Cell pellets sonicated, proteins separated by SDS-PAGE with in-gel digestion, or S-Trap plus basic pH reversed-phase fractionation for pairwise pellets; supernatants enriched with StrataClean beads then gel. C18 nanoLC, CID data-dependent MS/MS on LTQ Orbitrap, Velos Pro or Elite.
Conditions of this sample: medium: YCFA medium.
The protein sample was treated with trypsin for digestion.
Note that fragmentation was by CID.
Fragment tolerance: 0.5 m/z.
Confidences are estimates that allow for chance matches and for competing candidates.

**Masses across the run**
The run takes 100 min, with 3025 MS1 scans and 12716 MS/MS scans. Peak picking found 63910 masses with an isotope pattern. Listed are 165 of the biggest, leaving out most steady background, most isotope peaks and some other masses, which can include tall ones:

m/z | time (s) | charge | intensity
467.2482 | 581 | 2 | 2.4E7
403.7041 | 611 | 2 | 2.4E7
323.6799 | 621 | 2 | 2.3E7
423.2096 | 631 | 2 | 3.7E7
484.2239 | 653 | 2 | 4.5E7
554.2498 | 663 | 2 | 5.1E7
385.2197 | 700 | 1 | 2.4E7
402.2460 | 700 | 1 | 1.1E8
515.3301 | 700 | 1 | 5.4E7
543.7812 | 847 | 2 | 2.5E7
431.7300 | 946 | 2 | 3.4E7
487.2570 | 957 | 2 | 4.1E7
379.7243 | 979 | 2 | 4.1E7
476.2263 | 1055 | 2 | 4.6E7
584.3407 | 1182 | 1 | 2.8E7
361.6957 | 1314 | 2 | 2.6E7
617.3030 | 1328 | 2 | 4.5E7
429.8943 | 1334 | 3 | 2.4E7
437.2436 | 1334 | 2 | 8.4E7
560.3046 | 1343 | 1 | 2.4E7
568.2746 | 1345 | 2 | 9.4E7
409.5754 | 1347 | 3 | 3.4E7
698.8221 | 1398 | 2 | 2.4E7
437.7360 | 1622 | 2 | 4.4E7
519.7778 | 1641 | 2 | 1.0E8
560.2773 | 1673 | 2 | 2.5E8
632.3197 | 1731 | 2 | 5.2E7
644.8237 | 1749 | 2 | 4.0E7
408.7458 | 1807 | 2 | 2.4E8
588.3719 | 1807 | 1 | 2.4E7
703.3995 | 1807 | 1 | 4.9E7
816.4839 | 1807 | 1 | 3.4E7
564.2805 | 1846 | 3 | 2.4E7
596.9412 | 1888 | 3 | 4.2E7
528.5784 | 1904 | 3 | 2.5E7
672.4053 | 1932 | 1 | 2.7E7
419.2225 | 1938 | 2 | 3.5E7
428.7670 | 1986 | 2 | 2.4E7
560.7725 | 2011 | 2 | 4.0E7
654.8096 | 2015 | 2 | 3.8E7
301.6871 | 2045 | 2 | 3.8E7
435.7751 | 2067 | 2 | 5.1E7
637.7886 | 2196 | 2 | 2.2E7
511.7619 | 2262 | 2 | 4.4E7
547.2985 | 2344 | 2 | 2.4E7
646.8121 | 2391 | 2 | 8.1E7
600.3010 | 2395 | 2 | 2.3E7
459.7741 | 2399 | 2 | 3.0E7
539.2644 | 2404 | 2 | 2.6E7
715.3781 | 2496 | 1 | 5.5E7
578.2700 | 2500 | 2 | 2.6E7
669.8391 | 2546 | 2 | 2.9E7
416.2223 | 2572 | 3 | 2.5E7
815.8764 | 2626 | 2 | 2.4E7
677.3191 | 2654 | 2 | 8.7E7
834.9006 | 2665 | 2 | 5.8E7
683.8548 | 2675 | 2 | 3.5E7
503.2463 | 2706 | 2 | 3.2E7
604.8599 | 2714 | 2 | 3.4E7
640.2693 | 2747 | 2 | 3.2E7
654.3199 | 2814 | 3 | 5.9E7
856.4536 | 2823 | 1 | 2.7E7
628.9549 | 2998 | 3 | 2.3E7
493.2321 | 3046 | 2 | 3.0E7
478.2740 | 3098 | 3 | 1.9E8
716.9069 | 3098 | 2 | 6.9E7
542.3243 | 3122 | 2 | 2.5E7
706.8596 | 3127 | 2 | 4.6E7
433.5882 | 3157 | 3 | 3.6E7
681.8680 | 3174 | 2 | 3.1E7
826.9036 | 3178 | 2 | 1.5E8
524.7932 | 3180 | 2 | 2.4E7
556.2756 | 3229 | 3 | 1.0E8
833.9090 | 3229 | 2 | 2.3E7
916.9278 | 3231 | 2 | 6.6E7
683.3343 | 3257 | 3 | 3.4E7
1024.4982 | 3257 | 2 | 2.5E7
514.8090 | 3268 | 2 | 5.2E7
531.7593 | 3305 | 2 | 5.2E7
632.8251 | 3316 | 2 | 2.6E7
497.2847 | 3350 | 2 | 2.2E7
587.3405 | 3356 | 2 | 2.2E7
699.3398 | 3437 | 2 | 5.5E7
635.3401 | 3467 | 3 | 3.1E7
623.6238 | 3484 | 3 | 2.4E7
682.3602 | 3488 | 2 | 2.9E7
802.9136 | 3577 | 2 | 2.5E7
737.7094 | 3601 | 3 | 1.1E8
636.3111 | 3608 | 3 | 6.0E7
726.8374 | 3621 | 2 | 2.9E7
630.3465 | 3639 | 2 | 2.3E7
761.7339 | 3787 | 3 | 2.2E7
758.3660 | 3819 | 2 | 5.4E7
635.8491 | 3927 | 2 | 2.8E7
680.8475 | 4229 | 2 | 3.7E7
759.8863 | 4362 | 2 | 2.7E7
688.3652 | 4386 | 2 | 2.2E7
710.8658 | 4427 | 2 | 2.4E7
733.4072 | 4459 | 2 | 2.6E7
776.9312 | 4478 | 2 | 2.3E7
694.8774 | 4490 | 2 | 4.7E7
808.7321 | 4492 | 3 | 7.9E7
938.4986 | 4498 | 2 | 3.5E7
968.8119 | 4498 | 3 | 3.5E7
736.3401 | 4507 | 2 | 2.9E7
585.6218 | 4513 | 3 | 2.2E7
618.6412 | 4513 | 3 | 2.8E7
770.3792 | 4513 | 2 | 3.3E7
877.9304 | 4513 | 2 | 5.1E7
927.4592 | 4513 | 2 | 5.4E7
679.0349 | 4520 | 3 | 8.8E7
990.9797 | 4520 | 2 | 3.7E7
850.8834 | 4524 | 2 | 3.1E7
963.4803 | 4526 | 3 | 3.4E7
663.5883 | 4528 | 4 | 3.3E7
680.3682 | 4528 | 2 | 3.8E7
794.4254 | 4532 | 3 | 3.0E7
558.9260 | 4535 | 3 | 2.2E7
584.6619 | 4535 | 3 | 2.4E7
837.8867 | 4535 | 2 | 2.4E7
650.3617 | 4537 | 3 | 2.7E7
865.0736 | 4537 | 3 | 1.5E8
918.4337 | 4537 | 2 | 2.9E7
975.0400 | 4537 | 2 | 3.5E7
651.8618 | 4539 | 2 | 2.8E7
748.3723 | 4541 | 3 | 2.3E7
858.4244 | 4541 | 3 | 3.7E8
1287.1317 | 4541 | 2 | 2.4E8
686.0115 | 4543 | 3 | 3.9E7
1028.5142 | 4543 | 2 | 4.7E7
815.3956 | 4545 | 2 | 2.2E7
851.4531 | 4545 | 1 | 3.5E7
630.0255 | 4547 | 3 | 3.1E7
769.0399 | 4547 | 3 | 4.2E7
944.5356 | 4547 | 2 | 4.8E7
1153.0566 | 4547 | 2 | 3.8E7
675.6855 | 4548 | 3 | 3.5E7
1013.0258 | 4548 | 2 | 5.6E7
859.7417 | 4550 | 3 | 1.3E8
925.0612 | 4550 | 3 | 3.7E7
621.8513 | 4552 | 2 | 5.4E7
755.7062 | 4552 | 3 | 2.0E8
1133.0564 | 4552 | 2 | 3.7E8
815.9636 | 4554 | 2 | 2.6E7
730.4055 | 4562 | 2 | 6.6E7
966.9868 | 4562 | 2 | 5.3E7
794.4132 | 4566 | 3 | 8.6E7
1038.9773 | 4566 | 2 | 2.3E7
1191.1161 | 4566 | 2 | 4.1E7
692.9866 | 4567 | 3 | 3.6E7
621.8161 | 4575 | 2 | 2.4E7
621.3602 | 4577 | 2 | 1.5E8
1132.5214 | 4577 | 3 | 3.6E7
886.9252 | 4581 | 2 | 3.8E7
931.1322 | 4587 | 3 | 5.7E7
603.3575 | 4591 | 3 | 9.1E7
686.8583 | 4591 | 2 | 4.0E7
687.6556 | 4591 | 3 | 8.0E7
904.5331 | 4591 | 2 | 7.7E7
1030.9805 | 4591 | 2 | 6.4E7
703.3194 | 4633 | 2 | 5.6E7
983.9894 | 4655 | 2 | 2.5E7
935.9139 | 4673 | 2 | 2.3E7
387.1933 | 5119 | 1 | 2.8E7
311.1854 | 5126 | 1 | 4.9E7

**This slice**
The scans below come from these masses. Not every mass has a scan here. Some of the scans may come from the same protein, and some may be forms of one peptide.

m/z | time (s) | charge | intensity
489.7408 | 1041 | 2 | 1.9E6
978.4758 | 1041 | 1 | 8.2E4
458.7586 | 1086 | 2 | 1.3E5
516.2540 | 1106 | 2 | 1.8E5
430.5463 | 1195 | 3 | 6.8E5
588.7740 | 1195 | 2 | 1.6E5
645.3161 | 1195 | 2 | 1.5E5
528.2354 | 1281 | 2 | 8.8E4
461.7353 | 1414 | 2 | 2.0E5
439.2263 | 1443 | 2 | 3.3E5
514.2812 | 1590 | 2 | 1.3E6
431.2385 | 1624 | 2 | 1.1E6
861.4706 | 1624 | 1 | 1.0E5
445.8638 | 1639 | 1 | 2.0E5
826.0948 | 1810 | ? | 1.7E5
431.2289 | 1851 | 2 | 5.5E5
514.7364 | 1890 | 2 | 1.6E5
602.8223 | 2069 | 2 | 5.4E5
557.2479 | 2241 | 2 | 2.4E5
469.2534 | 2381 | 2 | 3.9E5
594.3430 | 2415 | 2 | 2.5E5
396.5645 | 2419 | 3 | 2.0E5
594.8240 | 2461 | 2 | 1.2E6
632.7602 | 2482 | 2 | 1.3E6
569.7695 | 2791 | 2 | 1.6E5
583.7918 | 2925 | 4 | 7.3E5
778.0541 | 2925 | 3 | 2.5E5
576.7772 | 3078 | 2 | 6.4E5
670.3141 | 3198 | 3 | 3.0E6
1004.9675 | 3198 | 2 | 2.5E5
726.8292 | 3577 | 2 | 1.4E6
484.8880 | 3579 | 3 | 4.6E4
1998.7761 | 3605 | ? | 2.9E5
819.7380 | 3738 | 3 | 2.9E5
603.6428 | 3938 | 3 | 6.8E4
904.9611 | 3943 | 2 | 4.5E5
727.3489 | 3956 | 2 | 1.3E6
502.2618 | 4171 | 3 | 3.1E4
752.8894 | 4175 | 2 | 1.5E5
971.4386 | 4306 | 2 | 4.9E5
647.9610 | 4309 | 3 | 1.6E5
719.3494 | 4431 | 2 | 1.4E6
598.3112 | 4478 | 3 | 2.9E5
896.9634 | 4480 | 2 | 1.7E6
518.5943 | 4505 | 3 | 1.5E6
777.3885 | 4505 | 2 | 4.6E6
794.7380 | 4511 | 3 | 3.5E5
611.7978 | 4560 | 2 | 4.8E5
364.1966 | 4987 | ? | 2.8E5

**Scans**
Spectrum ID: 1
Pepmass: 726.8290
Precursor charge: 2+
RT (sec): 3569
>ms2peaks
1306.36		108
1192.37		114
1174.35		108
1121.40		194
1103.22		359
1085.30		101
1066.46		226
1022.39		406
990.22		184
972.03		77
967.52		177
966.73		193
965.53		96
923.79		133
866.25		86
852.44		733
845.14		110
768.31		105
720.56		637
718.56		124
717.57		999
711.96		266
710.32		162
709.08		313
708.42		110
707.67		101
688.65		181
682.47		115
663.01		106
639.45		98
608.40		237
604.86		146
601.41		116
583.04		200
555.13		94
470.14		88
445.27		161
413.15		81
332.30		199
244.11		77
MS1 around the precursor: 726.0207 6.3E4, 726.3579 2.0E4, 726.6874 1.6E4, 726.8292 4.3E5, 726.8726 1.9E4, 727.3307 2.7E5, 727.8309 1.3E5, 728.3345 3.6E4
Suggested sequence: EDGEGLEDYLANK (0.99)
Source protein: Sugar (Pentulose or hexulose) kinase (SAMN02745229_00879, A0A1M5V5E9, Butyrivibrio fibrisolvens)
Labelled peaks:
244.11	y2-NH3
332.30	y3
413.15	b4-H2O
445.27	y4
470.14	b5-H2O
601.41	b6
604.86	y11^2
608.40	y5
717.57	precursor-H2O^2
845.14	b8
852.44	y7
965.53	y8
1022.39	y9
1121.40	b10
1174.35	b11-H2O
1192.37	b11
1306.36	b12

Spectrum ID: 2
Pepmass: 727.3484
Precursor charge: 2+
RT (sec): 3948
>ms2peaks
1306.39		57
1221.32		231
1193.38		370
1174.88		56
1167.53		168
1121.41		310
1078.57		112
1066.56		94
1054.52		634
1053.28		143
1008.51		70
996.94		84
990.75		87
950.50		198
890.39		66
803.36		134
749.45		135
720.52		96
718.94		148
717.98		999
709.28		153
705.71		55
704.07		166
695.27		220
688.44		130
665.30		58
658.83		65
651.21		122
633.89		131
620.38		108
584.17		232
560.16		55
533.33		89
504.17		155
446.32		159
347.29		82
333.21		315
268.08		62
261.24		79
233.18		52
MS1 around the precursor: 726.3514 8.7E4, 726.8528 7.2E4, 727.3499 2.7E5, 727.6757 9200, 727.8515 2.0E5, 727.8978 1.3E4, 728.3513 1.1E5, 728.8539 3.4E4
Suggested sequence: M[Oxidation]LDQFDELIADK (0.99)
Source protein: Sugar (Pentulose or hexulose) kinase (SAMN02745229_00879, A0A1M5V5E9, Butyrivibrio fibrisolvens)
Labelled peaks:
233.18	a2
261.24	b2
333.21	y3
446.32	y4
504.17	b4
651.21	b5
688.44	y6
717.98	precursor-H2O^2
803.36	y7
950.50	y8
1008.51	b8
1078.57	y9
1121.41	b9
1193.38	y10
1306.39	y11

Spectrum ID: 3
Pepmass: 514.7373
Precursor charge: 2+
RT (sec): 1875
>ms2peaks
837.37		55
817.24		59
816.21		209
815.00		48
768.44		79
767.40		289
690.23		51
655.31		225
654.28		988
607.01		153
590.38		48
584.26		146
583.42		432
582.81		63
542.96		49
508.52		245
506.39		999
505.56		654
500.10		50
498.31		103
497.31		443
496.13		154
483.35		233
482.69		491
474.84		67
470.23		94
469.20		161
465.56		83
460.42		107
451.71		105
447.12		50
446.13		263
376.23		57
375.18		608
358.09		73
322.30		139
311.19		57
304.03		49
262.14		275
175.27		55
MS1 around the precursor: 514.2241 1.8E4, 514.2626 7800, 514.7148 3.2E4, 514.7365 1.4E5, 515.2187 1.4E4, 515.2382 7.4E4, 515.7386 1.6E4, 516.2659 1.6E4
Suggested sequence: M[Oxidation]NLANFM[Oxidation]R (0.99)
Source protein: Sugar (Pentulose or hexulose) kinase (SAMN02745229_00879, A0A1M5V5E9, Butyrivibrio fibrisolvens)
Labelled peaks:
175.27	y1
262.14	b2
322.30	y2
358.09	b3-NH3
375.18	b3
376.23	b3+i
446.13	b4
447.12	b4+i
469.20	y3
505.56	precursor-H2O^2
583.42	y4
584.26	y4+i
654.28	y5
655.31	y5+i
690.23	b6-NH3
767.40	y6
768.44	y6+i
837.37	b7-NH3

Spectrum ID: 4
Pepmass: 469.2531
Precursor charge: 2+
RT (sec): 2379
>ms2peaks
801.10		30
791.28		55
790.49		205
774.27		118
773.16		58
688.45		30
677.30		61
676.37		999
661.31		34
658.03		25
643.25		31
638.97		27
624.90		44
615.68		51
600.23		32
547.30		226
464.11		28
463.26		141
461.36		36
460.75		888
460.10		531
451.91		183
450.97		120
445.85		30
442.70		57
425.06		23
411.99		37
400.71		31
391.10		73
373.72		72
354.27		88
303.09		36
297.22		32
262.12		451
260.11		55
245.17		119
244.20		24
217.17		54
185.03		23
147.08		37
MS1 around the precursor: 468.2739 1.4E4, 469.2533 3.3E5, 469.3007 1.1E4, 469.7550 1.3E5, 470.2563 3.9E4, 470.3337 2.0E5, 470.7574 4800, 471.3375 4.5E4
Suggested sequence: FNESSLLK (0.99)
Source protein: alpha-galactosidase (SAMN02745229_01503, A0A1M5YI90, Butyrivibrio fibrisolvens)
Labelled peaks:
147.08	y1
244.20	b2-H2O
245.17	b2-NH3
260.11	y2
262.12	b2
391.10	b3
547.30	y5
661.31	b6-NH3
676.37	y6
677.30	y6+i
774.27	b7-NH3
790.49	y7

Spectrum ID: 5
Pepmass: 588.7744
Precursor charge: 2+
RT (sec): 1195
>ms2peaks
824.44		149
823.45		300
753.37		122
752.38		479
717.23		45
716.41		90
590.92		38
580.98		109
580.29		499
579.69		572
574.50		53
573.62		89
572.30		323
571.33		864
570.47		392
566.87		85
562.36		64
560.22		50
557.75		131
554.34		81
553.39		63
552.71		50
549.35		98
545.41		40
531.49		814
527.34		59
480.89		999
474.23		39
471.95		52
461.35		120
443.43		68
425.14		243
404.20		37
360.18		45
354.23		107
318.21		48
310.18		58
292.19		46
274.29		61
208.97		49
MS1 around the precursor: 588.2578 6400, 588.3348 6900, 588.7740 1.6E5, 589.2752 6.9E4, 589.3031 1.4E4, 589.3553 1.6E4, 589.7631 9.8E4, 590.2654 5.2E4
Suggested sequence: DTHAYQGTQR (0.99)
Source protein: O-Glycosyl hydrolase (SAMN02745229_00722, A0A1M5U546, Butyrivibrio fibrisolvens)
Labelled peaks:
354.23	b3
404.20	y3
425.14	b4
461.35	y4
480.89	y8^2
531.49	y9^2
560.22	a5
579.69	precursor-H2O^2
716.41	b6
717.23	b6+i
752.38	y6
753.37	y6+i
823.45	y7
824.44	y7+i

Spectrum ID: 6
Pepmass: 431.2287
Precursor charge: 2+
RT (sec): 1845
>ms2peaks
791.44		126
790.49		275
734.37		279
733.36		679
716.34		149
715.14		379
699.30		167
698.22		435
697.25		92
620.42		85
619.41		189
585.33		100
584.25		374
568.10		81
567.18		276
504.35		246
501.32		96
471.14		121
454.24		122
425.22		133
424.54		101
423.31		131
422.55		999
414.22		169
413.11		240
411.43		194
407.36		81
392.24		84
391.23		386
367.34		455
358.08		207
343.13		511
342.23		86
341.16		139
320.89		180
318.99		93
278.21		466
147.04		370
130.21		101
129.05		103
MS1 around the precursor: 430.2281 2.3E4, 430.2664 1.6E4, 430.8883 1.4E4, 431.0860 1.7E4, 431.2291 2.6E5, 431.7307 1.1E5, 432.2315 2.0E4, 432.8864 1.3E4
Suggested sequence: AGNDILMK (0.99)
Source protein: Sugar (Pentulose or hexulose) kinase (SAMN02745229_00879, A0A1M5V5E9, Butyrivibrio fibrisolvens)
Labelled peaks:
129.05	b2
147.04	y1
278.21	y2
341.16	b4-NH3
358.08	b4
367.34	y6^2
391.23	y3
392.24	y3+i
422.55	precursor-H2O^2
454.24	b5-NH3
471.14	b5
504.35	y4
567.18	b6-NH3
568.10	b6-NH3+i
584.25	b6
585.33	b6+i
619.41	y5
620.42	y5+i
697.25	b7-H2O
715.14	b7
716.34	b7+i
733.36	y6
734.37	y6+i
790.49	y7
791.44	y7+i

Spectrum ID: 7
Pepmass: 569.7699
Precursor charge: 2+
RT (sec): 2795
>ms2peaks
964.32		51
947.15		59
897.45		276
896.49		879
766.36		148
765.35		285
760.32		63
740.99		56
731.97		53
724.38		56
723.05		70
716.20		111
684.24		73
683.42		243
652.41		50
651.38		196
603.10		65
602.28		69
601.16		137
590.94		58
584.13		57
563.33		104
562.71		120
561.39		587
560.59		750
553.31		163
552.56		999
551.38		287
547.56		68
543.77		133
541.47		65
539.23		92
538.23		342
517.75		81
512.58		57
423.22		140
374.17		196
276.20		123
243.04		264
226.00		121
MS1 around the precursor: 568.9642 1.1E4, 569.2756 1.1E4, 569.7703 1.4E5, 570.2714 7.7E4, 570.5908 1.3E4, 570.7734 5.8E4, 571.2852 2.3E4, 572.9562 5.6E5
Suggested sequence: NQMNLDFTR (0.99)
Source protein: alpha-galactosidase (SAMN02745229_01503, A0A1M5YI90, Butyrivibrio fibrisolvens)
Labelled peaks:
226.00	b2-NH3
243.04	b2
276.20	y2
374.17	b3
423.22	y3
538.23	y4
539.23	y4+i
560.59	precursor-H2O^2
584.13	b5-NH3
601.16	b5
602.28	b5+i
651.38	y5
652.41	y5+i
716.20	b6
765.35	y6
766.36	y6+i
896.49	y7
897.45	y7+i
964.32	b8

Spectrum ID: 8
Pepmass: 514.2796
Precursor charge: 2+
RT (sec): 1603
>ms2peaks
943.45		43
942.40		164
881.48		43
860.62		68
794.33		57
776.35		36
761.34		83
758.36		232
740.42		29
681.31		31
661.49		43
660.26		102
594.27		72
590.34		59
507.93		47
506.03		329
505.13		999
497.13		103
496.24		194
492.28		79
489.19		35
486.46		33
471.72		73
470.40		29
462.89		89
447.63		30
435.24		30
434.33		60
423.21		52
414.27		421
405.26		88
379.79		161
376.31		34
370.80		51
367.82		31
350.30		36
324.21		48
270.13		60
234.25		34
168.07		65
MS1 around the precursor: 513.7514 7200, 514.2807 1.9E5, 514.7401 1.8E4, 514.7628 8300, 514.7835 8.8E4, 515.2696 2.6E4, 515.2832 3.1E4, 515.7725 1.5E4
Suggested sequence: no peptide assigned

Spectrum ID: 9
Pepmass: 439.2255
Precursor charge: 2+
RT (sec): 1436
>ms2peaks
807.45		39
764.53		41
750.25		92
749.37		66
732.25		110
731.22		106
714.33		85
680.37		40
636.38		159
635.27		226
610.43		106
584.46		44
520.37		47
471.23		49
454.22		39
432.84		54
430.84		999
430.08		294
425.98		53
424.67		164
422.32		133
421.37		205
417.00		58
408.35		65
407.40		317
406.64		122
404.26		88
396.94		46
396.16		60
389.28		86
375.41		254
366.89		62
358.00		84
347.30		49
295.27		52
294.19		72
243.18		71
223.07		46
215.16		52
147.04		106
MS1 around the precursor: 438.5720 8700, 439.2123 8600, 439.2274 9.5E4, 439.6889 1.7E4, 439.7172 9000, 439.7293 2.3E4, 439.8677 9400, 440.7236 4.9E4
Relative to scan 6, the neutral mass is about 15.99 Da heavier. Recurring here: that scan's b4, b5, b6 and y1. Shifted by that mass: scan 6's b7 to 731.22, y2 to 294.19, y3 to 407.40, y4 to 520.37, y5 to 635.27.
Suggested sequence: AGNDILM[Oxidation]K (0.99)
Source protein: Sugar (Pentulose or hexulose) kinase (SAMN02745229_00879, A0A1M5V5E9, Butyrivibrio fibrisolvens)
Labelled peaks:
147.04	y1
215.16	a3
243.18	b3
294.19	y2
358.00	b4
375.41	y6^2
389.28	y3-H2O
407.40	y3
408.35	y3+i
430.08	precursor-H2O^2
454.22	b5-NH3
471.23	b5
520.37	y4
584.46	b6
635.27	y5
714.33	b7-NH3
731.22	b7
732.25	y6-NH3
749.37	y6

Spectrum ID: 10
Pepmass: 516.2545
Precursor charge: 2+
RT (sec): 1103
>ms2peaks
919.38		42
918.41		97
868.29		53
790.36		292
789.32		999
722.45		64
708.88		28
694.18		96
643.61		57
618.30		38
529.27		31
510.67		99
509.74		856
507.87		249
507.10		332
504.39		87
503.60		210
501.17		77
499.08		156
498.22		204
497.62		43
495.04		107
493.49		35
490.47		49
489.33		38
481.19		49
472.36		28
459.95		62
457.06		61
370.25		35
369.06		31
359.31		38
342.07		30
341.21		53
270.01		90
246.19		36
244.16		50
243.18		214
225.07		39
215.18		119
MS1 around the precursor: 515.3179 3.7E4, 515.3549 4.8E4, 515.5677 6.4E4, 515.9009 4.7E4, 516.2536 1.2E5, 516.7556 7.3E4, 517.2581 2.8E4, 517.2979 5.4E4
Suggested sequence: IEGNDENLK (0.98)
Source protein: 2-dehydro-3-deoxygluconokinase (SAMN02745229_02474, A0A1M5ZN48, Butyrivibrio fibrisolvens)
Labelled peaks:
215.18	a2
225.07	b2-H2O
243.18	b2
459.95	y8^2
501.17	a5
507.10	precursor-H2O^2
529.27	b5
618.30	y5
789.32	y7
790.36	y7+i
868.29	b8-NH3
918.41	y8
919.38	y8+i

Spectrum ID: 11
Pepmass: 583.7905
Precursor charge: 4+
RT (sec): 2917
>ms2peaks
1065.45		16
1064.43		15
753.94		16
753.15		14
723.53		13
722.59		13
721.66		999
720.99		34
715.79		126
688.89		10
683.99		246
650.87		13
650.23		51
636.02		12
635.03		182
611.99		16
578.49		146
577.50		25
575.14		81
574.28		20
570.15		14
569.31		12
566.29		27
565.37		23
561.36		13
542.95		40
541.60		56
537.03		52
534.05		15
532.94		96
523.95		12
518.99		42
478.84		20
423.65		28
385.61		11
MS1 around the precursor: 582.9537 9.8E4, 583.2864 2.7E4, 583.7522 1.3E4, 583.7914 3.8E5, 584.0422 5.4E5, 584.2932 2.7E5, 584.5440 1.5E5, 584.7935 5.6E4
Suggested sequence: AVLTDVDHNVIAQGGHTWENR (0.90)
Source protein: Sugar (Pentulose or hexulose) kinase (SAMN02745229_00879, A0A1M5V5E9, Butyrivibrio fibrisolvens)
Labelled peaks:
423.65	y11^3
532.94	b10^2
542.95	y9^2
578.49	y10^2
635.03	y11^2
650.23	y17^3
683.99	y18^3
715.79	y19-H2O^3 or y19-NH3^3
721.66	y19^3

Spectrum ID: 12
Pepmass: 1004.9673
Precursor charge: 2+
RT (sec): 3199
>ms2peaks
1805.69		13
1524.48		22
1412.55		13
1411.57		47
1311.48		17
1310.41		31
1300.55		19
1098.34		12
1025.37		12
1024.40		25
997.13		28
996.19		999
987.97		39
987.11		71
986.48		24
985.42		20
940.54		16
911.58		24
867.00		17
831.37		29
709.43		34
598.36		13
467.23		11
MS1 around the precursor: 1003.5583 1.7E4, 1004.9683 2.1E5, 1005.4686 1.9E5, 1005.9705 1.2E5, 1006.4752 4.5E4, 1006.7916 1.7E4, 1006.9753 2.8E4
Suggested sequence: EFAHLTGNDISDNDLYGK (0.99)
Source protein: Sugar (Pentulose or hexulose) kinase (SAMN02745229_00879, A0A1M5V5E9, Butyrivibrio fibrisolvens)
Labelled peaks:
467.23	b4-H2O
709.43	y6
831.37	y15^2
911.58	y8
985.42	b9
996.19	precursor-H2O^2
1024.40	y9
1025.37	y9+i
1098.34	b10
1300.55	b12
1310.41	y12
1311.48	y12+i
1411.57	y13
1412.55	y13+i
1524.48	y14
1805.69	b16

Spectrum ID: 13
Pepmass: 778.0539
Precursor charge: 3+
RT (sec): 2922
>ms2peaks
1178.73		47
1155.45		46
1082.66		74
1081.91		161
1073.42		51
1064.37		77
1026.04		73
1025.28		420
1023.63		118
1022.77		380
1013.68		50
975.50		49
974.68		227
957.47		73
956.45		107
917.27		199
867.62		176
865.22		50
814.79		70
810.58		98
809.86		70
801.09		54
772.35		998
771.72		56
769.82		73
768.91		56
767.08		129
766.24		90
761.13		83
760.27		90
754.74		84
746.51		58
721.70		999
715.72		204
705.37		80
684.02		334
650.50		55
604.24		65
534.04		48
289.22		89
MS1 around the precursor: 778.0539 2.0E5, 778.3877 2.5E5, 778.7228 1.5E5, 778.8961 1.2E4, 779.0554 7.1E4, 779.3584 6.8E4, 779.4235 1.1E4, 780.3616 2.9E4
Suggested sequence: AVLTDVDHNVIAQGGHTWENR (0.99)
Source protein: Sugar (Pentulose or hexulose) kinase (SAMN02745229_00879, A0A1M5V5E9, Butyrivibrio fibrisolvens)
Labelled peaks:
289.22	y2
604.24	y4
684.02	y18^3 or y12^2
705.37	y5
715.72	y19-H2O^3 or y19-NH3^3
721.70	y19^3
754.74	y20^3
772.35	precursor-H2O^3
801.09	y14-H2O^2
809.86	y14^2
865.22	b17^2
867.62	y15^2
917.27	y16^2
956.45	y8
957.47	y8+i
974.68	y17^2
1013.68	b19-H2O^2
1022.77	b19^2
1025.28	y18^2
1064.37	b10
1081.91	y19^2
1155.45	y10

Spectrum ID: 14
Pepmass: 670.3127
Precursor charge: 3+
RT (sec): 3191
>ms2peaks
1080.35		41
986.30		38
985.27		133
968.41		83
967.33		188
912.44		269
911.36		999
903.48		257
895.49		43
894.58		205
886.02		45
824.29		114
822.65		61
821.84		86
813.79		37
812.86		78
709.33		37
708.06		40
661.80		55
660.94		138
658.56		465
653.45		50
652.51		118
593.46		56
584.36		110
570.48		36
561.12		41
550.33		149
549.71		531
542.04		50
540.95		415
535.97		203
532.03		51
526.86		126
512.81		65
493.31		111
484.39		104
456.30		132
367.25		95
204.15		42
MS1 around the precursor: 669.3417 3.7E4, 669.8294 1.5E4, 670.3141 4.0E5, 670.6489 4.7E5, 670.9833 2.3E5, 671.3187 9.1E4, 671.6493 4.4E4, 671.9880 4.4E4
Same neutral mass as scan 12, at another charge and at about the same time. Recurring here: that scan's b9, y6 and y8.
Suggested sequence: EFAHLTGNDISDNDLYGK (0.90)
Source protein: Sugar (Pentulose or hexulose) kinase (SAMN02745229_00879, A0A1M5V5E9, Butyrivibrio fibrisolvens)
Labelled peaks:
204.15	y2
367.25	y3
456.30	y8^2
484.39	b9-H2O^2
493.31	b9^2
512.81	y9^2
540.95	b10-H2O^2
549.71	b10^2
561.12	y10-H2O^2
570.48	y10^2
584.36	b11-H2O^2
593.46	b11^2
708.06	b13^2
709.33	y6
812.86	b15-H2O^2
821.84	b15^2
824.29	y7
894.58	b16-H2O^2
903.48	b16^2
911.36	y8
912.44	y8+i
967.33	b9-H2O
968.41	b9-H2O+i
985.27	b9
986.30	b9+i

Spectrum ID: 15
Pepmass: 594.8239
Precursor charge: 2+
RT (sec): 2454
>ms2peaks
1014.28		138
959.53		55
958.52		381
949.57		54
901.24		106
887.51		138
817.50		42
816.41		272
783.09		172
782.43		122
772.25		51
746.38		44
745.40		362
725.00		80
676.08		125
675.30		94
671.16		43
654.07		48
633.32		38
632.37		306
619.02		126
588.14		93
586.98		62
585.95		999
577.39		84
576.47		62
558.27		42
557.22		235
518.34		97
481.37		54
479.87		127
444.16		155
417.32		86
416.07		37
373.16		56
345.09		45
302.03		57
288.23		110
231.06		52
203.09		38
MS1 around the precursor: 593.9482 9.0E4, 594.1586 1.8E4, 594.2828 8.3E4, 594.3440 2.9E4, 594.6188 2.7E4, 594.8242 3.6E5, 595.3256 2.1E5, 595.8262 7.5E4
Suggested sequence: VMAAALNTEIR (0.99)
Source protein: Sugar (Pentulose or hexulose) kinase (SAMN02745229_00879, A0A1M5V5E9, Butyrivibrio fibrisolvens)
Labelled peaks:
203.09	a2
231.06	b2
288.23	y2
302.03	b3
345.09	a4
373.16	b4
417.32	y3
444.16	b5
479.87	y9^2
518.34	y4
557.22	b6
558.27	b6+i
585.95	precursor-H2O^2
632.37	y5
633.32	y5+i
671.16	b7
745.40	y6
746.38	y6+i
772.25	b8
816.41	y7
817.50	y7+i
887.51	y8
901.24	b9
958.52	y9
959.53	y9+i
1014.28	b10

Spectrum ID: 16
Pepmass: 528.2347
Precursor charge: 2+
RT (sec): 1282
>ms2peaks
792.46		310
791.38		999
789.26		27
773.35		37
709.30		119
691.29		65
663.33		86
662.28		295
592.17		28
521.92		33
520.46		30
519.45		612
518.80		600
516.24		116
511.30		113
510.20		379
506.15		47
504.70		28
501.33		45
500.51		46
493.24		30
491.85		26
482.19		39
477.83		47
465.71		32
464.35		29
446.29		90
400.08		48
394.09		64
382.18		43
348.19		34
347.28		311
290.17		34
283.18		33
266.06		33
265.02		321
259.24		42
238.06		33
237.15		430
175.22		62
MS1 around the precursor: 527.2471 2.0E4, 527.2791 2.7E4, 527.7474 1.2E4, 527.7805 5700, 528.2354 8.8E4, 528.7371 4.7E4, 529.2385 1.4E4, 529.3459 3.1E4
Suggested sequence: TYEESVGDR (0.99)
Source protein: Aspartate-semialdehyde dehydrogenase (SAMN02745229_00018, A0A1M5PKF0, Butyrivibrio fibrisolvens)
Labelled peaks:
175.22	y1
237.15	a2
265.02	b2
290.17	y2
347.28	y3
394.09	b3
446.29	y4
477.83	y8^2
516.24	y5-NH3
519.45	precursor-H2O^2
592.17	b5-H2O
662.28	y6
663.33	y6+i
691.29	b6-H2O
709.30	b6
773.35	y7-H2O
791.38	y7
792.46	y7+i

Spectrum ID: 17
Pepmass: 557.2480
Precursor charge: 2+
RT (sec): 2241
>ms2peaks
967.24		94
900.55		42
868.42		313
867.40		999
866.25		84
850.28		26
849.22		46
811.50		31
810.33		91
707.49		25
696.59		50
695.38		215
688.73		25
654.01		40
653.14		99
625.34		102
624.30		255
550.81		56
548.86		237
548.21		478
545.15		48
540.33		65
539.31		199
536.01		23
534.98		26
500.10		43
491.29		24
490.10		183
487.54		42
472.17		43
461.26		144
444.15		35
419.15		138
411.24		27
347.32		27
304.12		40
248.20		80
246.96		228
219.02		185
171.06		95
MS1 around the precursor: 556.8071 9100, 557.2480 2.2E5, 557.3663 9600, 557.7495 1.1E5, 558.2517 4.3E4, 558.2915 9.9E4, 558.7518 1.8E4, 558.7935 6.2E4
Suggested sequence: DMGDAYNVTK (0.99)
Source protein: GDSL-like Lipase/Acylhydrolase (SAMN02745229_03869, A0A1M6F9Q1, Butyrivibrio fibrisolvens)
Labelled peaks:
219.02	a2
246.96	b2
304.12	b3
347.32	y3
419.15	b4
444.15	y4-NH3
461.26	y4
472.17	b5-H2O
490.10	b5
491.29	b5+i
548.21	precursor-H2O^2
624.30	y5
625.34	y5+i
653.14	b6
654.01	b6+i
695.38	y6
810.33	y7
811.50	y7+i
849.22	b8-NH3
866.25	b8
867.40	y8
868.42	y8+i
967.24	b9

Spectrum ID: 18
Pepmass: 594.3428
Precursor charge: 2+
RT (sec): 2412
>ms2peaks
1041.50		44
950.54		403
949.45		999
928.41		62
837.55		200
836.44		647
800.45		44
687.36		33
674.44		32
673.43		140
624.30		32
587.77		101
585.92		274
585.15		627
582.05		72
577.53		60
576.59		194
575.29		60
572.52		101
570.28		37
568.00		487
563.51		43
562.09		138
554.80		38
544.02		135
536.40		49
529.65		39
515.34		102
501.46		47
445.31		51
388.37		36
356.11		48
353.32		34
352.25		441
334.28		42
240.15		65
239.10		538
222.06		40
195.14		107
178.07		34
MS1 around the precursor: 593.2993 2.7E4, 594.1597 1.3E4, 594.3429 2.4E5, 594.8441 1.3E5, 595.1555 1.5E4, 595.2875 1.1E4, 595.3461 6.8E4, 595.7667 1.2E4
Suggested sequence: THLYTALGALK (0.99)
Source protein: Sugar (Pentulose or hexulose) kinase (SAMN02745229_00879, A0A1M5V5E9, Butyrivibrio fibrisolvens)
Labelled peaks:
239.10	b2
334.28	b3-H2O
352.25	b3
353.32	b3+i
388.37	y4
501.46	y5
515.34	b4
544.02	y10^2
572.52	y6
585.15	precursor-H2O^2
673.43	y7
674.44	y7+i
687.36	b6
800.45	b7
836.44	y8
837.55	y8+i
928.41	b9
949.45	y9
950.54	y9+i
1041.50	b10

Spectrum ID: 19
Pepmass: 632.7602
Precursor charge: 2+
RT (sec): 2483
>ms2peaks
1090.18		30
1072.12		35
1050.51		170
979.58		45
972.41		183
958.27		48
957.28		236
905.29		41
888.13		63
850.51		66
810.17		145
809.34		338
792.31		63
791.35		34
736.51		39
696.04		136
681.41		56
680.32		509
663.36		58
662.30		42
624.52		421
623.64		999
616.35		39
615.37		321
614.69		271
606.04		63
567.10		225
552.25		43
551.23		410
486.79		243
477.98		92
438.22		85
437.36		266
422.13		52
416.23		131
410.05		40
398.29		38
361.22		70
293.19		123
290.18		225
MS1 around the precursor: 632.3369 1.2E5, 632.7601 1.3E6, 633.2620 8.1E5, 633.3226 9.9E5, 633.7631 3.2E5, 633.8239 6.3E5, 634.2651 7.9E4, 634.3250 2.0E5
Suggested sequence: EYYEENFDR (0.99)
Source protein: O-Glycosyl hydrolase (SAMN02745229_00722, A0A1M5U546, Butyrivibrio fibrisolvens)
Labelled peaks:
290.18	y2
293.19	b2
437.36	y3
486.79	y7^2
551.23	y4
552.25	y4+i
567.10	b4-H2O
623.64	precursor-H2O^2
662.30	y5-H2O
663.36	y5-NH3
680.32	y5
681.41	y5+i
791.35	y6-H2O
792.31	y6-NH3
809.34	y6
810.17	y6+i
957.28	b7-H2O
972.41	y7

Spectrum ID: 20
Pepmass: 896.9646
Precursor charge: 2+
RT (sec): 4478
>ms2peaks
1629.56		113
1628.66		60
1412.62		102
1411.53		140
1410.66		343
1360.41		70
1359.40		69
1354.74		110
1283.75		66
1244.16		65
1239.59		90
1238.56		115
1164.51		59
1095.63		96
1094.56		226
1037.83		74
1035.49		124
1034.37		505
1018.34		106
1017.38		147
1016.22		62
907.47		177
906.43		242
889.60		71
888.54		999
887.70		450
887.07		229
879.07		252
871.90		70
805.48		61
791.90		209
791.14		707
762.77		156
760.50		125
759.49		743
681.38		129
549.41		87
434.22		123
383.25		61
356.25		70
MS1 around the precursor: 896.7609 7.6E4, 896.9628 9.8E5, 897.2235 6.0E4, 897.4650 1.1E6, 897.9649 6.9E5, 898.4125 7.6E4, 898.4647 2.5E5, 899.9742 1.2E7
Suggested sequence: VIGIGDGSGMFPIDSSIK (0.99)
Source protein: Sugar (Pentulose or hexulose) kinase (SAMN02745229_00879, A0A1M5V5E9, Butyrivibrio fibrisolvens)
Labelled peaks:
383.25	b4
434.22	y4
549.41	y5
681.38	b8-H2O
759.49	y7
760.50	y7+i
762.77	y15^2
791.14	y16^2
887.70	precursor-H2O^2
906.43	y8
907.47	y8+i
1034.37	b11
1035.49	b11+i
1094.56	y10
1095.63	y10+i
1164.51	y11-NH3
1238.56	y12
1239.59	y12+i
1410.66	y14
1411.53	y14+i
1628.66	b17-H2O

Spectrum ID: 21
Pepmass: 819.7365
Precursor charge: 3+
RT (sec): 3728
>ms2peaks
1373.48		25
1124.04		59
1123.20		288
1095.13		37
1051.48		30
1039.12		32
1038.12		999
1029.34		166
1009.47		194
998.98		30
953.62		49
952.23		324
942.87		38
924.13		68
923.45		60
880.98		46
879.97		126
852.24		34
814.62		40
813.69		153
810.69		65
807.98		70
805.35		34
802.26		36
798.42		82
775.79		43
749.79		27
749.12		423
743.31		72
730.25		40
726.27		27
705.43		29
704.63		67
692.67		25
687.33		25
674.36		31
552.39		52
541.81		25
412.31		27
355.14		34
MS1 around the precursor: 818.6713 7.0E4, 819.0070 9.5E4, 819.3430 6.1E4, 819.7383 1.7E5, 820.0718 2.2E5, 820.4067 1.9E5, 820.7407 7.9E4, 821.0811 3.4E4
Suggested sequence: VIGIGDGSGM[Oxidation]FPIDSSIKDYNQK (0.90)
Source protein: Sugar (Pentulose or hexulose) kinase (SAMN02745229_00879, A0A1M5V5E9, Butyrivibrio fibrisolvens)
Labelled peaks:
412.31	a5
541.81	y9^2
552.39	y4
704.63	y12^2
730.25	y20^3
749.12	y21^3
813.69	precursor-H2O^3
879.97	y15^2
923.45	y16^2
952.23	y17^2
953.62	b19^2
1009.47	y18^2
1029.34	y19-H2O^2 or y19-NH3^2
1038.12	y19^2
1123.20	y21^2

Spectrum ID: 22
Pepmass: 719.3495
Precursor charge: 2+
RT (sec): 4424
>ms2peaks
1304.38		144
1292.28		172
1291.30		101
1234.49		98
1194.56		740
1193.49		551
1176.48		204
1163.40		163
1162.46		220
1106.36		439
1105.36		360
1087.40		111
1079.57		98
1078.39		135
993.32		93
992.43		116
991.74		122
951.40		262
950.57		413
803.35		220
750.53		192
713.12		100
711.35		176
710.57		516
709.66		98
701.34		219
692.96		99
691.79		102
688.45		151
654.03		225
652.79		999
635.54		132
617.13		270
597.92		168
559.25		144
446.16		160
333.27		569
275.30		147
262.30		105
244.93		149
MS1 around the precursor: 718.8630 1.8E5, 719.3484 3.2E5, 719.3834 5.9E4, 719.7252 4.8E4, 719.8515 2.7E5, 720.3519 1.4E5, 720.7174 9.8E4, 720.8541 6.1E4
Compared with scan 2, this peptide measures about 16.00 Da lighter. Recurring here: scan 2's y3, y4, y6, y7, y8, y9 and y10. Shifted by that mass: that scan's b2 to 244.93, b8 to 992.43, b9 to 1105.36.
Suggested sequence: MLDQFDELIADK (0.99)
Source protein: Sugar (Pentulose or hexulose) kinase (SAMN02745229_00879, A0A1M5V5E9, Butyrivibrio fibrisolvens)
Labelled peaks:
244.93	b2
262.30	y2
333.27	y3
446.16	y4
559.25	y5
617.13	b5-H2O
688.45	y6
710.57	precursor-H2O^2
803.35	y7
950.57	y8
951.40	y8+i
992.43	b8
993.32	b8+i
1078.39	y9
1079.57	y9+i
1087.40	b9-H2O
1105.36	b9
1176.48	b10
1193.49	y10
1291.30	b11

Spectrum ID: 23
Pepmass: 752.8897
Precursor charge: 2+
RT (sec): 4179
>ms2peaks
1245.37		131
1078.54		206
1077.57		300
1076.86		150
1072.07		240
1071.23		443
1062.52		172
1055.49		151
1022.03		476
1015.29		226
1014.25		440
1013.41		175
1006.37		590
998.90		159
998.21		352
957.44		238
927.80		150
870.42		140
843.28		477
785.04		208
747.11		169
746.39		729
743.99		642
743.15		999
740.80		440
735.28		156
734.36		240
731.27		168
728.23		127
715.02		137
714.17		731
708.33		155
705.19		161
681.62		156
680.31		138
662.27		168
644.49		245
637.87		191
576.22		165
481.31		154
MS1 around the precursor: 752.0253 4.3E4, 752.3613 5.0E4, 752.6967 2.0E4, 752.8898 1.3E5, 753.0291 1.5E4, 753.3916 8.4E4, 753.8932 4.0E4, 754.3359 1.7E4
Suggested sequence: GLGSLAYYADYALK (0.90)
Source protein: GDSL-like Lipase/Acylhydrolase (SAMN02745229_03869, A0A1M6F9Q1, Butyrivibrio fibrisolvens)
Labelled peaks:
481.31	b6-H2O
662.27	b7
680.31	y6
843.28	y7
1006.37	y8
1077.57	y9
1078.54	y9+i
1245.37	b12

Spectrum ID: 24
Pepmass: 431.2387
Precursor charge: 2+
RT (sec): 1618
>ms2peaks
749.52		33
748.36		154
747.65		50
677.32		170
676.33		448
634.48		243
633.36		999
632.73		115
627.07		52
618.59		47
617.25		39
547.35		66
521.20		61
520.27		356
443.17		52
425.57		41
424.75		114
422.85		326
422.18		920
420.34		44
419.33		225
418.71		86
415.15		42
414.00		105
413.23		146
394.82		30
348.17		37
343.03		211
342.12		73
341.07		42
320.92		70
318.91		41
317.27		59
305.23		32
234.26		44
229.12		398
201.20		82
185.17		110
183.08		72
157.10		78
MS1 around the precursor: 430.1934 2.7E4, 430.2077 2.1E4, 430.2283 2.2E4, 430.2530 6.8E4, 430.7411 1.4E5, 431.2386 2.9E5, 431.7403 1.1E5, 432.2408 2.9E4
Suggested sequence: IDLTANSK (0.99)
Source protein: O-Glycosyl hydrolase (SAMN02745229_00722, A0A1M5U546, Butyrivibrio fibrisolvens)
Labelled peaks:
201.20	a2
229.12	b2
234.26	y2
317.27	y6^2
342.12	b3
348.17	y3
419.33	y4
420.34	y4+i
422.18	precursor-H2O^2
443.17	b4
520.27	y5
521.20	y5+i
633.36	y6
634.48	y6+i
748.36	y7
749.52	y7+i

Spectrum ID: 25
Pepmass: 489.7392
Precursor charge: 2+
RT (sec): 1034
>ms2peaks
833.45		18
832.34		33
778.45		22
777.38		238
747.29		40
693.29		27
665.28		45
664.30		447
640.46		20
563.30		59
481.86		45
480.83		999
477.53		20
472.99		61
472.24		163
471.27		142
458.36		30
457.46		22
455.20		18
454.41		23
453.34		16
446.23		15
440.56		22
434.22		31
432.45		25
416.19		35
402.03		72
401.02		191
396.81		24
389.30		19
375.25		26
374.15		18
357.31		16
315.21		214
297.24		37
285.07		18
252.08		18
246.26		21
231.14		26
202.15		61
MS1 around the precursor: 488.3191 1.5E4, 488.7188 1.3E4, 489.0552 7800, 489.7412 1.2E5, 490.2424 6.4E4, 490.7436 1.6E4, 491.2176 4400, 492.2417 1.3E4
Suggested sequence: NSITEEASK (0.99)
Source protein: Sugar (Pentulose or hexulose) kinase (SAMN02745229_00879, A0A1M5V5E9, Butyrivibrio fibrisolvens)
Labelled peaks:
202.15	b2
297.24	b3-H2O
315.21	b3
434.22	y4
480.83	precursor-H2O^2
563.30	y5
664.30	y6
665.28	y6+i
777.38	y7
778.45	y7+i
832.34	b8
833.45	b8+i

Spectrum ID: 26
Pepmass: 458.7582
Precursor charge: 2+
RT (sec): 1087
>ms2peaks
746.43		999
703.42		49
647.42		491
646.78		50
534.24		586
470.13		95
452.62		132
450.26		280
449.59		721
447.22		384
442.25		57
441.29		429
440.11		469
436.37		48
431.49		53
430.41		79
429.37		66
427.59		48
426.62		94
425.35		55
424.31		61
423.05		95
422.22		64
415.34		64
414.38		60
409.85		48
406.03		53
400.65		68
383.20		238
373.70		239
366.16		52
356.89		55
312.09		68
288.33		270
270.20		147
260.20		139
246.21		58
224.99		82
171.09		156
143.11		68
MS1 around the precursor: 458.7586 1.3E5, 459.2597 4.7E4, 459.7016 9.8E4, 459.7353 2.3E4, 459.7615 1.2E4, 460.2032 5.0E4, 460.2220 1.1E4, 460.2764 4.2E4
Suggested sequence: AVVISGNEK (0.99)
Source protein: alpha-galactosidase (SAMN02745229_01503, A0A1M5YI90, Butyrivibrio fibrisolvens)
Labelled peaks:
143.11	a2
171.09	b2
270.20	b3
373.70	y7^2
383.20	b4
447.22	y4
449.59	precursor-H2O^2
534.24	y5
647.42	y6
746.43	y7

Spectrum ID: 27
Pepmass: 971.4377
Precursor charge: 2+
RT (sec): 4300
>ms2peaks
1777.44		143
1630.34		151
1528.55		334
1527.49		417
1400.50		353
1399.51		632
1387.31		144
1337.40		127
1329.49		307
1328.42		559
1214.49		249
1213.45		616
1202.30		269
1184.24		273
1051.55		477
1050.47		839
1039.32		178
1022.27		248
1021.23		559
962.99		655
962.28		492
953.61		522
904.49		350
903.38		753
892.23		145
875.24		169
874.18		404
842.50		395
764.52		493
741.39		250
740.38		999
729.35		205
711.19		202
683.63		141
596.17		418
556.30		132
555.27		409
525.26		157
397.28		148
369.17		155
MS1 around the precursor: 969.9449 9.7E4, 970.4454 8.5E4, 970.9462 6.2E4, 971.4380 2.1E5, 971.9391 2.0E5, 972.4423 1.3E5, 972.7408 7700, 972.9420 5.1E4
Suggested sequence: EEGVQADYFYGQGGFFK (0.99)
Source protein: Sugar (Pentulose or hexulose) kinase (SAMN02745229_00879, A0A1M5V5E9, Butyrivibrio fibrisolvens)
Labelled peaks:
397.28	b4-H2O
525.26	b5-H2O
555.27	y5
556.30	y5+i
596.17	b6-H2O
711.19	b7-H2O
729.35	b7
740.38	y7
741.39	y7+i
764.52	y13^2
842.50	y15^2
874.18	b8-H2O
892.23	b8
903.38	y8
904.49	y8+i
962.28	precursor-H2O^2
1021.23	b9-H2O
1039.32	b9
1050.47	y9
1051.55	y9+i
1184.24	b10-H2O
1202.30	b10
1213.45	y10
1214.49	y10+i
1328.42	y11
1329.49	y11+i
1387.31	b12
1399.51	y12
1400.50	y12+i
1527.49	y13
1528.55	y13+i

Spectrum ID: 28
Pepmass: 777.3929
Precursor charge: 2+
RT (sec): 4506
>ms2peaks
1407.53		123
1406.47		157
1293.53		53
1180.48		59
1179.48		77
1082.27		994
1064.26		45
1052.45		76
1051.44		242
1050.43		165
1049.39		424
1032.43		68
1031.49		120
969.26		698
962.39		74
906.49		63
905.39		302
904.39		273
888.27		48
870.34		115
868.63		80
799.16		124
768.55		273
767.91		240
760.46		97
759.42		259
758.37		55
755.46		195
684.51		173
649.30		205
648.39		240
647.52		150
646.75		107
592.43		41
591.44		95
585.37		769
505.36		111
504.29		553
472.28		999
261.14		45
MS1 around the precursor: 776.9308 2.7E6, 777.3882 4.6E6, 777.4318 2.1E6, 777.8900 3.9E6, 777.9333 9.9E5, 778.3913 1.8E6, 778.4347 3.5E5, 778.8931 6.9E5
Suggested sequence: FMEDYLAVLPAER (0.90)
Source protein: Sugar (Pentulose or hexulose) kinase (SAMN02745229_00879, A0A1M5V5E9, Butyrivibrio fibrisolvens)
Labelled peaks:
261.14	b2-H2O
472.28	y4
585.37	y5
684.51	y6
755.46	y7
768.55	precursor-H2O^2
799.16	b6
868.63	y8
870.34	b7
969.26	b8
1031.49	y9
1032.43	y9+i
1064.26	b9-H2O
1082.27	b9
1179.48	b10
1180.48	b10+i
1406.47	y12
1407.53	y12+i

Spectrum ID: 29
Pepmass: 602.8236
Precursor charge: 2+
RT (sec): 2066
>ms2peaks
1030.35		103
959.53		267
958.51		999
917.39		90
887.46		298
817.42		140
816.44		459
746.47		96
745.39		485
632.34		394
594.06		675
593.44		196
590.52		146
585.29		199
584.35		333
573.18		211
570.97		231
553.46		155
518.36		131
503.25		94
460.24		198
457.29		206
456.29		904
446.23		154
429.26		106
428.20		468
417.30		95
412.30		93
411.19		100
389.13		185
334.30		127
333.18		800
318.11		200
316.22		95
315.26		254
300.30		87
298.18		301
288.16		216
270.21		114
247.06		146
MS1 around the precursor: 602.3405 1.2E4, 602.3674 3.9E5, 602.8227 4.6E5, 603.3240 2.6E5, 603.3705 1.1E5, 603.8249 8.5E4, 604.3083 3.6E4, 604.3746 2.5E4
Relative to scan 15, the neutral mass is about 16.00 Da heavier. Recurring here: that scan's y2, y3, y4, y5, y6, y7, y8 and y9. Moved by the same mass: scan 15's b2 to 247.06, b3 to 318.11, b4 to 389.13, b5 to 460.24, b6 to 573.18.
Suggested sequence: VM[Oxidation]AAALNTEIR (0.99)
Source protein: Sugar (Pentulose or hexulose) kinase (SAMN02745229_00879, A0A1M5V5E9, Butyrivibrio fibrisolvens)
Labelled peaks:
247.06	b2
270.21	y2-H2O
288.16	y2
318.11	b3
389.13	b4
417.30	y3
460.24	b5
518.36	y4
553.46	y10^2
573.18	b6
594.06	precursor-H2O^2
632.34	y5
745.39	y6
746.47	y6+i
816.44	y7
817.42	y7+i
887.46	y8
917.39	b9
958.51	y9
959.53	y9+i
1030.35	b10

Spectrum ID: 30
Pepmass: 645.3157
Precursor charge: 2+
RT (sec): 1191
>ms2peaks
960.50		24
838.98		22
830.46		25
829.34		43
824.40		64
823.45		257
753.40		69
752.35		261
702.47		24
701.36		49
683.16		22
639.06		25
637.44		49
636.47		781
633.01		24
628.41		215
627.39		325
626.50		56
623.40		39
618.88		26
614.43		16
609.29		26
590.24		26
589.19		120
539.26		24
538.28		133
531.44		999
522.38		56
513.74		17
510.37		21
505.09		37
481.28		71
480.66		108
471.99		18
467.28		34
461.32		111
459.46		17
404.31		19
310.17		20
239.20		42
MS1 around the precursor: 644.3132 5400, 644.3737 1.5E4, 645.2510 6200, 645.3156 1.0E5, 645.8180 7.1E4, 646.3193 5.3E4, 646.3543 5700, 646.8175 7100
Relative to scan 5, this peptide measures about 113.08 Da heavier. The two peak together, so the shorter may have broken off the longer in the ion source. Shared peaks include scan 5's y3, y4, y6, y7, y8^2 and y9^2. Shifted by that mass: that scan's b3 to 467.28 (b4 here), b4 to 538.28 (b5 here), b6 to 829.34 (b7 here).
Suggested sequence: IDTHAYQGTQR (0.99)
Source protein: O-Glycosyl hydrolase (SAMN02745229_00722, A0A1M5U546, Butyrivibrio fibrisolvens)
Labelled peaks:
404.31	y3
461.32	y4
467.28	b4
480.66	y8^2
510.37	a5
531.44	y9^2
538.28	b5
539.26	b5+i
589.19	y5 or y10^2
636.47	precursor-H2O^2
701.36	b6
702.47	b6+i
752.35	y6
753.40	y6+i
823.45	y7
824.40	y7+i
829.34	b7
830.46	b7+i
960.50	y8

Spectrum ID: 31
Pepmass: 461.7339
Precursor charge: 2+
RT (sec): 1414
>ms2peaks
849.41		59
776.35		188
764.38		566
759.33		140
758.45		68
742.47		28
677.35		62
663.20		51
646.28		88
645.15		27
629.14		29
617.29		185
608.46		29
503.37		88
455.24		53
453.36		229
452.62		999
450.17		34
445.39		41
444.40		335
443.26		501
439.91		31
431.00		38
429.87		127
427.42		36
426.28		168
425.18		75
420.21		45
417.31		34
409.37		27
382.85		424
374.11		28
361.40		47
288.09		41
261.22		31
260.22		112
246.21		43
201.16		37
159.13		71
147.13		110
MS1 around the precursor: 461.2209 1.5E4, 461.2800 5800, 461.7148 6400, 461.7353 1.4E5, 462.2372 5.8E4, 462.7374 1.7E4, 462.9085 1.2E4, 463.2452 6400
Suggested sequence: ASFNNEIK (0.95)
Source protein: alpha-galactosidase (SAMN02745229_01503, A0A1M5YI90, Butyrivibrio fibrisolvens)
Labelled peaks:
147.13	y1
159.13	b2
260.22	y2
288.09	b3-H2O
382.85	y6^2
420.21	b4
426.28	y7^2
452.62	precursor-H2O^2
503.37	y4
617.29	y5
646.28	b6-NH3
663.20	b6
758.45	b7-H2O
759.33	b7-NH3
764.38	y6
776.35	b7

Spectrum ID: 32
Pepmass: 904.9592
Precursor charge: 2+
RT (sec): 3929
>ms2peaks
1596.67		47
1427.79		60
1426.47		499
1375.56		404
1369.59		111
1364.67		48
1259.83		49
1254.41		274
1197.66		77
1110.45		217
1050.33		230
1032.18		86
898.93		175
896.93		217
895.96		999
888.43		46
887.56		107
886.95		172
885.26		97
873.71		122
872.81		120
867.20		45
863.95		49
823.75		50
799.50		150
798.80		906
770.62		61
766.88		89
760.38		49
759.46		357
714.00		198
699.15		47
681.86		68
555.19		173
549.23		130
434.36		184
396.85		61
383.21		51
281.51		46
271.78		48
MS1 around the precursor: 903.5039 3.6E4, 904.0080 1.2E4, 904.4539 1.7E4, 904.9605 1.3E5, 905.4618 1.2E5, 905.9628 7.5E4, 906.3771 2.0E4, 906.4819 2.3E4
Compared with scan 20, this peptide measures about 15.99 Da heavier. Shared peaks include scan 20's b4, y4, y5 and y7. Moved by the same mass, divided by the ion's charge: that scan's b11 to 1050.33, y10 to 1110.45, y12 to 1254.41, y14 to 1426.47, y15^2 to 770.62.
Suggested sequence: VIGIGDGSGM[Oxidation]FPIDSSIK (0.99)
Source protein: Sugar (Pentulose or hexulose) kinase (SAMN02745229_00879, A0A1M5V5E9, Butyrivibrio fibrisolvens)
Labelled peaks:
383.21	b4
434.36	y4
549.23	y5
555.19	b6
699.15	b8
714.00	y14^2
759.46	y7
760.38	y7+i
770.62	y15^2
798.80	y16^2
885.26	b10-H2O
895.96	precursor-H2O^2
1050.33	b11
1110.45	y10
1197.66	y11
1254.41	y12
1369.59	y13
1375.56	b14
1426.47	y14
1596.67	y16

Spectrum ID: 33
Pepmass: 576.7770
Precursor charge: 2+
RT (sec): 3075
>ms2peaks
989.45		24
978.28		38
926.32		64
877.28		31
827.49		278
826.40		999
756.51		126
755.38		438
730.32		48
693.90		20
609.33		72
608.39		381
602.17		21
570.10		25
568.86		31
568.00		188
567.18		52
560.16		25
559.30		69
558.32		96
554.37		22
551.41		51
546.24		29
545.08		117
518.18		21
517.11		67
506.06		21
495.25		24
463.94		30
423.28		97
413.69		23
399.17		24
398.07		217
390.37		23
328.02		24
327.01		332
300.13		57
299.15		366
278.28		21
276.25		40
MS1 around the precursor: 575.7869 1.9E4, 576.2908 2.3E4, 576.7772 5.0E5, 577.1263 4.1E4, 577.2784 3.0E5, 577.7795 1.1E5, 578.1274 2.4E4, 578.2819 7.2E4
Suggested sequence: YYAFGQFTR (0.99)
Source protein: O-Glycosyl hydrolase (SAMN02745229_00722, A0A1M5U546, Butyrivibrio fibrisolvens)
Labelled peaks:
299.15	a2
327.01	b2
398.07	b3
399.17	b3+i
413.69	y7^2
423.28	y3
495.25	y8^2
545.08	b4
546.24	b4+i
551.41	y4
568.00	precursor-H2O^2
602.17	b5
608.39	y5
609.33	y5+i
730.32	b6
755.38	y6
756.51	y6+i
826.40	y7
827.49	y7+i
877.28	b7
978.28	b8
989.45	y8

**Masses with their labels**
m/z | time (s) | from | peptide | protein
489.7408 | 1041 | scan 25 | NSITEEASK | Sugar (Pentulose or hexulose) kinase (A0A1M5V5E9)
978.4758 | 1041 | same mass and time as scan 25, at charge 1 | NSITEEASK | Sugar (Pentulose or hexulose) kinase (A0A1M5V5E9)
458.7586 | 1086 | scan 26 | AVVISGNEK | alpha-galactosidase (A0A1M5YI90)
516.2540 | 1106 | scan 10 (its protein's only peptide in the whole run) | IEGNDENLK | 2-dehydro-3-deoxygluconokinase (A0A1M5ZN48) (rests on one peptide)
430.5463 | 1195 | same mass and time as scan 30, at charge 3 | IDTHAYQGTQR | O-Glycosyl hydrolase (A0A1M5U546)
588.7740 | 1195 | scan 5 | DTHAYQGTQR | O-Glycosyl hydrolase (A0A1M5U546)
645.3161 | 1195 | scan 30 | IDTHAYQGTQR | O-Glycosyl hydrolase (A0A1M5U546)
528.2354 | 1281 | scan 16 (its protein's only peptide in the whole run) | TYEESVGDR | Aspartate-semialdehyde dehydrogenase (A0A1M5PKF0) (rests on one peptide)
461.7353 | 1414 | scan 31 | ASFNNEIK | alpha-galactosidase (A0A1M5YI90)
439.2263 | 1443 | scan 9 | AGNDILM[Oxidation]K | Sugar (Pentulose or hexulose) kinase (A0A1M5V5E9)
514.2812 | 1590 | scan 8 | unknown | -
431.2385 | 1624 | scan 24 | IDLTANSK | O-Glycosyl hydrolase (A0A1M5U546)
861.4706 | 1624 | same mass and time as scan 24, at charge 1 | IDLTANSK | O-Glycosyl hydrolase (A0A1M5U546)
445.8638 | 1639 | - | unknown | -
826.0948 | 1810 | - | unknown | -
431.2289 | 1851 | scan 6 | AGNDILMK | Sugar (Pentulose or hexulose) kinase (A0A1M5V5E9)
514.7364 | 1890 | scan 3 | M[Oxidation]NLANFM[Oxidation]R | Sugar (Pentulose or hexulose) kinase (A0A1M5V5E9)
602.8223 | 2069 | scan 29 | VM[Oxidation]AAALNTEIR | Sugar (Pentulose or hexulose) kinase (A0A1M5V5E9)
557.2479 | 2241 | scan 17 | DMGDAYNVTK | GDSL-like Lipase/Acylhydrolase (A0A1M6F9Q1)
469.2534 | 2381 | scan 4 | FNESSLLK | alpha-galactosidase (A0A1M5YI90)
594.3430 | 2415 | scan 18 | THLYTALGALK | Sugar (Pentulose or hexulose) kinase (A0A1M5V5E9)
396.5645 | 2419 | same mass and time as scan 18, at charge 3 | THLYTALGALK | Sugar (Pentulose or hexulose) kinase (A0A1M5V5E9)
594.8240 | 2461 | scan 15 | VMAAALNTEIR | Sugar (Pentulose or hexulose) kinase (A0A1M5V5E9)
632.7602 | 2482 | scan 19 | EYYEENFDR | O-Glycosyl hydrolase (A0A1M5U546)
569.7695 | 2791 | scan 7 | NQMNLDFTR | alpha-galactosidase (A0A1M5YI90)
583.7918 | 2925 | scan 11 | AVLTDVDHNVIAQGGHTWENR | Sugar (Pentulose or hexulose) kinase (A0A1M5V5E9)
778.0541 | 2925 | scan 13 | AVLTDVDHNVIAQGGHTWENR | Sugar (Pentulose or hexulose) kinase (A0A1M5V5E9)
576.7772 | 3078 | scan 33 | YYAFGQFTR | O-Glycosyl hydrolase (A0A1M5U546)
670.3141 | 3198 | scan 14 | EFAHLTGNDISDNDLYGK | Sugar (Pentulose or hexulose) kinase (A0A1M5V5E9)
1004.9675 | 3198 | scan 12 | EFAHLTGNDISDNDLYGK | Sugar (Pentulose or hexulose) kinase (A0A1M5V5E9)
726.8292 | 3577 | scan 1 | EDGEGLEDYLANK | Sugar (Pentulose or hexulose) kinase (A0A1M5V5E9)
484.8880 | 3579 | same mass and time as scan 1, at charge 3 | EDGEGLEDYLANK | Sugar (Pentulose or hexulose) kinase (A0A1M5V5E9)
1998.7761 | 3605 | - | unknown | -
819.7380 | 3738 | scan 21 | VIGIGDGSGM[Oxidation]FPIDSSIKDYNQK | Sugar (Pentulose or hexulose) kinase (A0A1M5V5E9)
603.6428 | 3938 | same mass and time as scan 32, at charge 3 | VIGIGDGSGM[Oxidation]FPIDSSIK | Sugar (Pentulose or hexulose) kinase (A0A1M5V5E9)
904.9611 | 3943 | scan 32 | VIGIGDGSGM[Oxidation]FPIDSSIK | Sugar (Pentulose or hexulose) kinase (A0A1M5V5E9)
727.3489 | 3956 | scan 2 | M[Oxidation]LDQFDELIADK | Sugar (Pentulose or hexulose) kinase (A0A1M5V5E9)
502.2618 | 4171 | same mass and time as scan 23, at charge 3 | GLGSLAYYADYALK | GDSL-like Lipase/Acylhydrolase (A0A1M6F9Q1)
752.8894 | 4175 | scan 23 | GLGSLAYYADYALK | GDSL-like Lipase/Acylhydrolase (A0A1M6F9Q1)
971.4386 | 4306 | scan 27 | EEGVQADYFYGQGGFFK | Sugar (Pentulose or hexulose) kinase (A0A1M5V5E9)
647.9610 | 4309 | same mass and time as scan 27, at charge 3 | EEGVQADYFYGQGGFFK | Sugar (Pentulose or hexulose) kinase (A0A1M5V5E9)
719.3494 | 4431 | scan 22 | MLDQFDELIADK | Sugar (Pentulose or hexulose) kinase (A0A1M5V5E9)
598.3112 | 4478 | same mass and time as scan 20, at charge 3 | VIGIGDGSGMFPIDSSIK | Sugar (Pentulose or hexulose) kinase (A0A1M5V5E9)
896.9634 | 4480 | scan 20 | VIGIGDGSGMFPIDSSIK | Sugar (Pentulose or hexulose) kinase (A0A1M5V5E9)
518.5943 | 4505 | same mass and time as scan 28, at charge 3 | FMEDYLAVLPAER | Sugar (Pentulose or hexulose) kinase (A0A1M5V5E9)
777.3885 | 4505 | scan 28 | FMEDYLAVLPAER | Sugar (Pentulose or hexulose) kinase (A0A1M5V5E9)
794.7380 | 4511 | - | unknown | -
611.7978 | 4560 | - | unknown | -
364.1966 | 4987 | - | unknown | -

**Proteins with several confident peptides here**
- Scans 1, 2, 3, 6, 9, 11, 12, 13, 14, 15, 18, 20, 21, 22, 25, 27, 28, 29 and 32: 13 peptides of Sugar (Pentulose or hexulose) kinase (SAMN02745229_00879, A0A1M5V5E9, Butyrivibrio fibrisolvens). These scans cover residues 24-44, 113-121, 173-207, 329-346, 391-434, 442-452, 476-488 and 511-523 of its 530 residues.
- Scans 4, 7, 26 and 31: 4 peptides of alpha-galactosidase (SAMN02745229_01503, A0A1M5YI90, Butyrivibrio fibrisolvens). These scans cover residues 133-140, 197-205, 377-384 and 478-486 of its 813 residues.
- Scans 5, 19, 24, 30 and 33: 5 peptides of O-Glycosyl hydrolase (SAMN02745229_00722, A0A1M5U546, Butyrivibrio fibrisolvens). These scans cover residues 167-183, 355-365 and 472-480 of its 584 residues.
- Scans 17 and 23: 2 peptides of GDSL-like Lipase/Acylhydrolase (SAMN02745229_03869, A0A1M6F9Q1, Butyrivibrio fibrisolvens). These scans cover residues 271-294 of its 369 residues.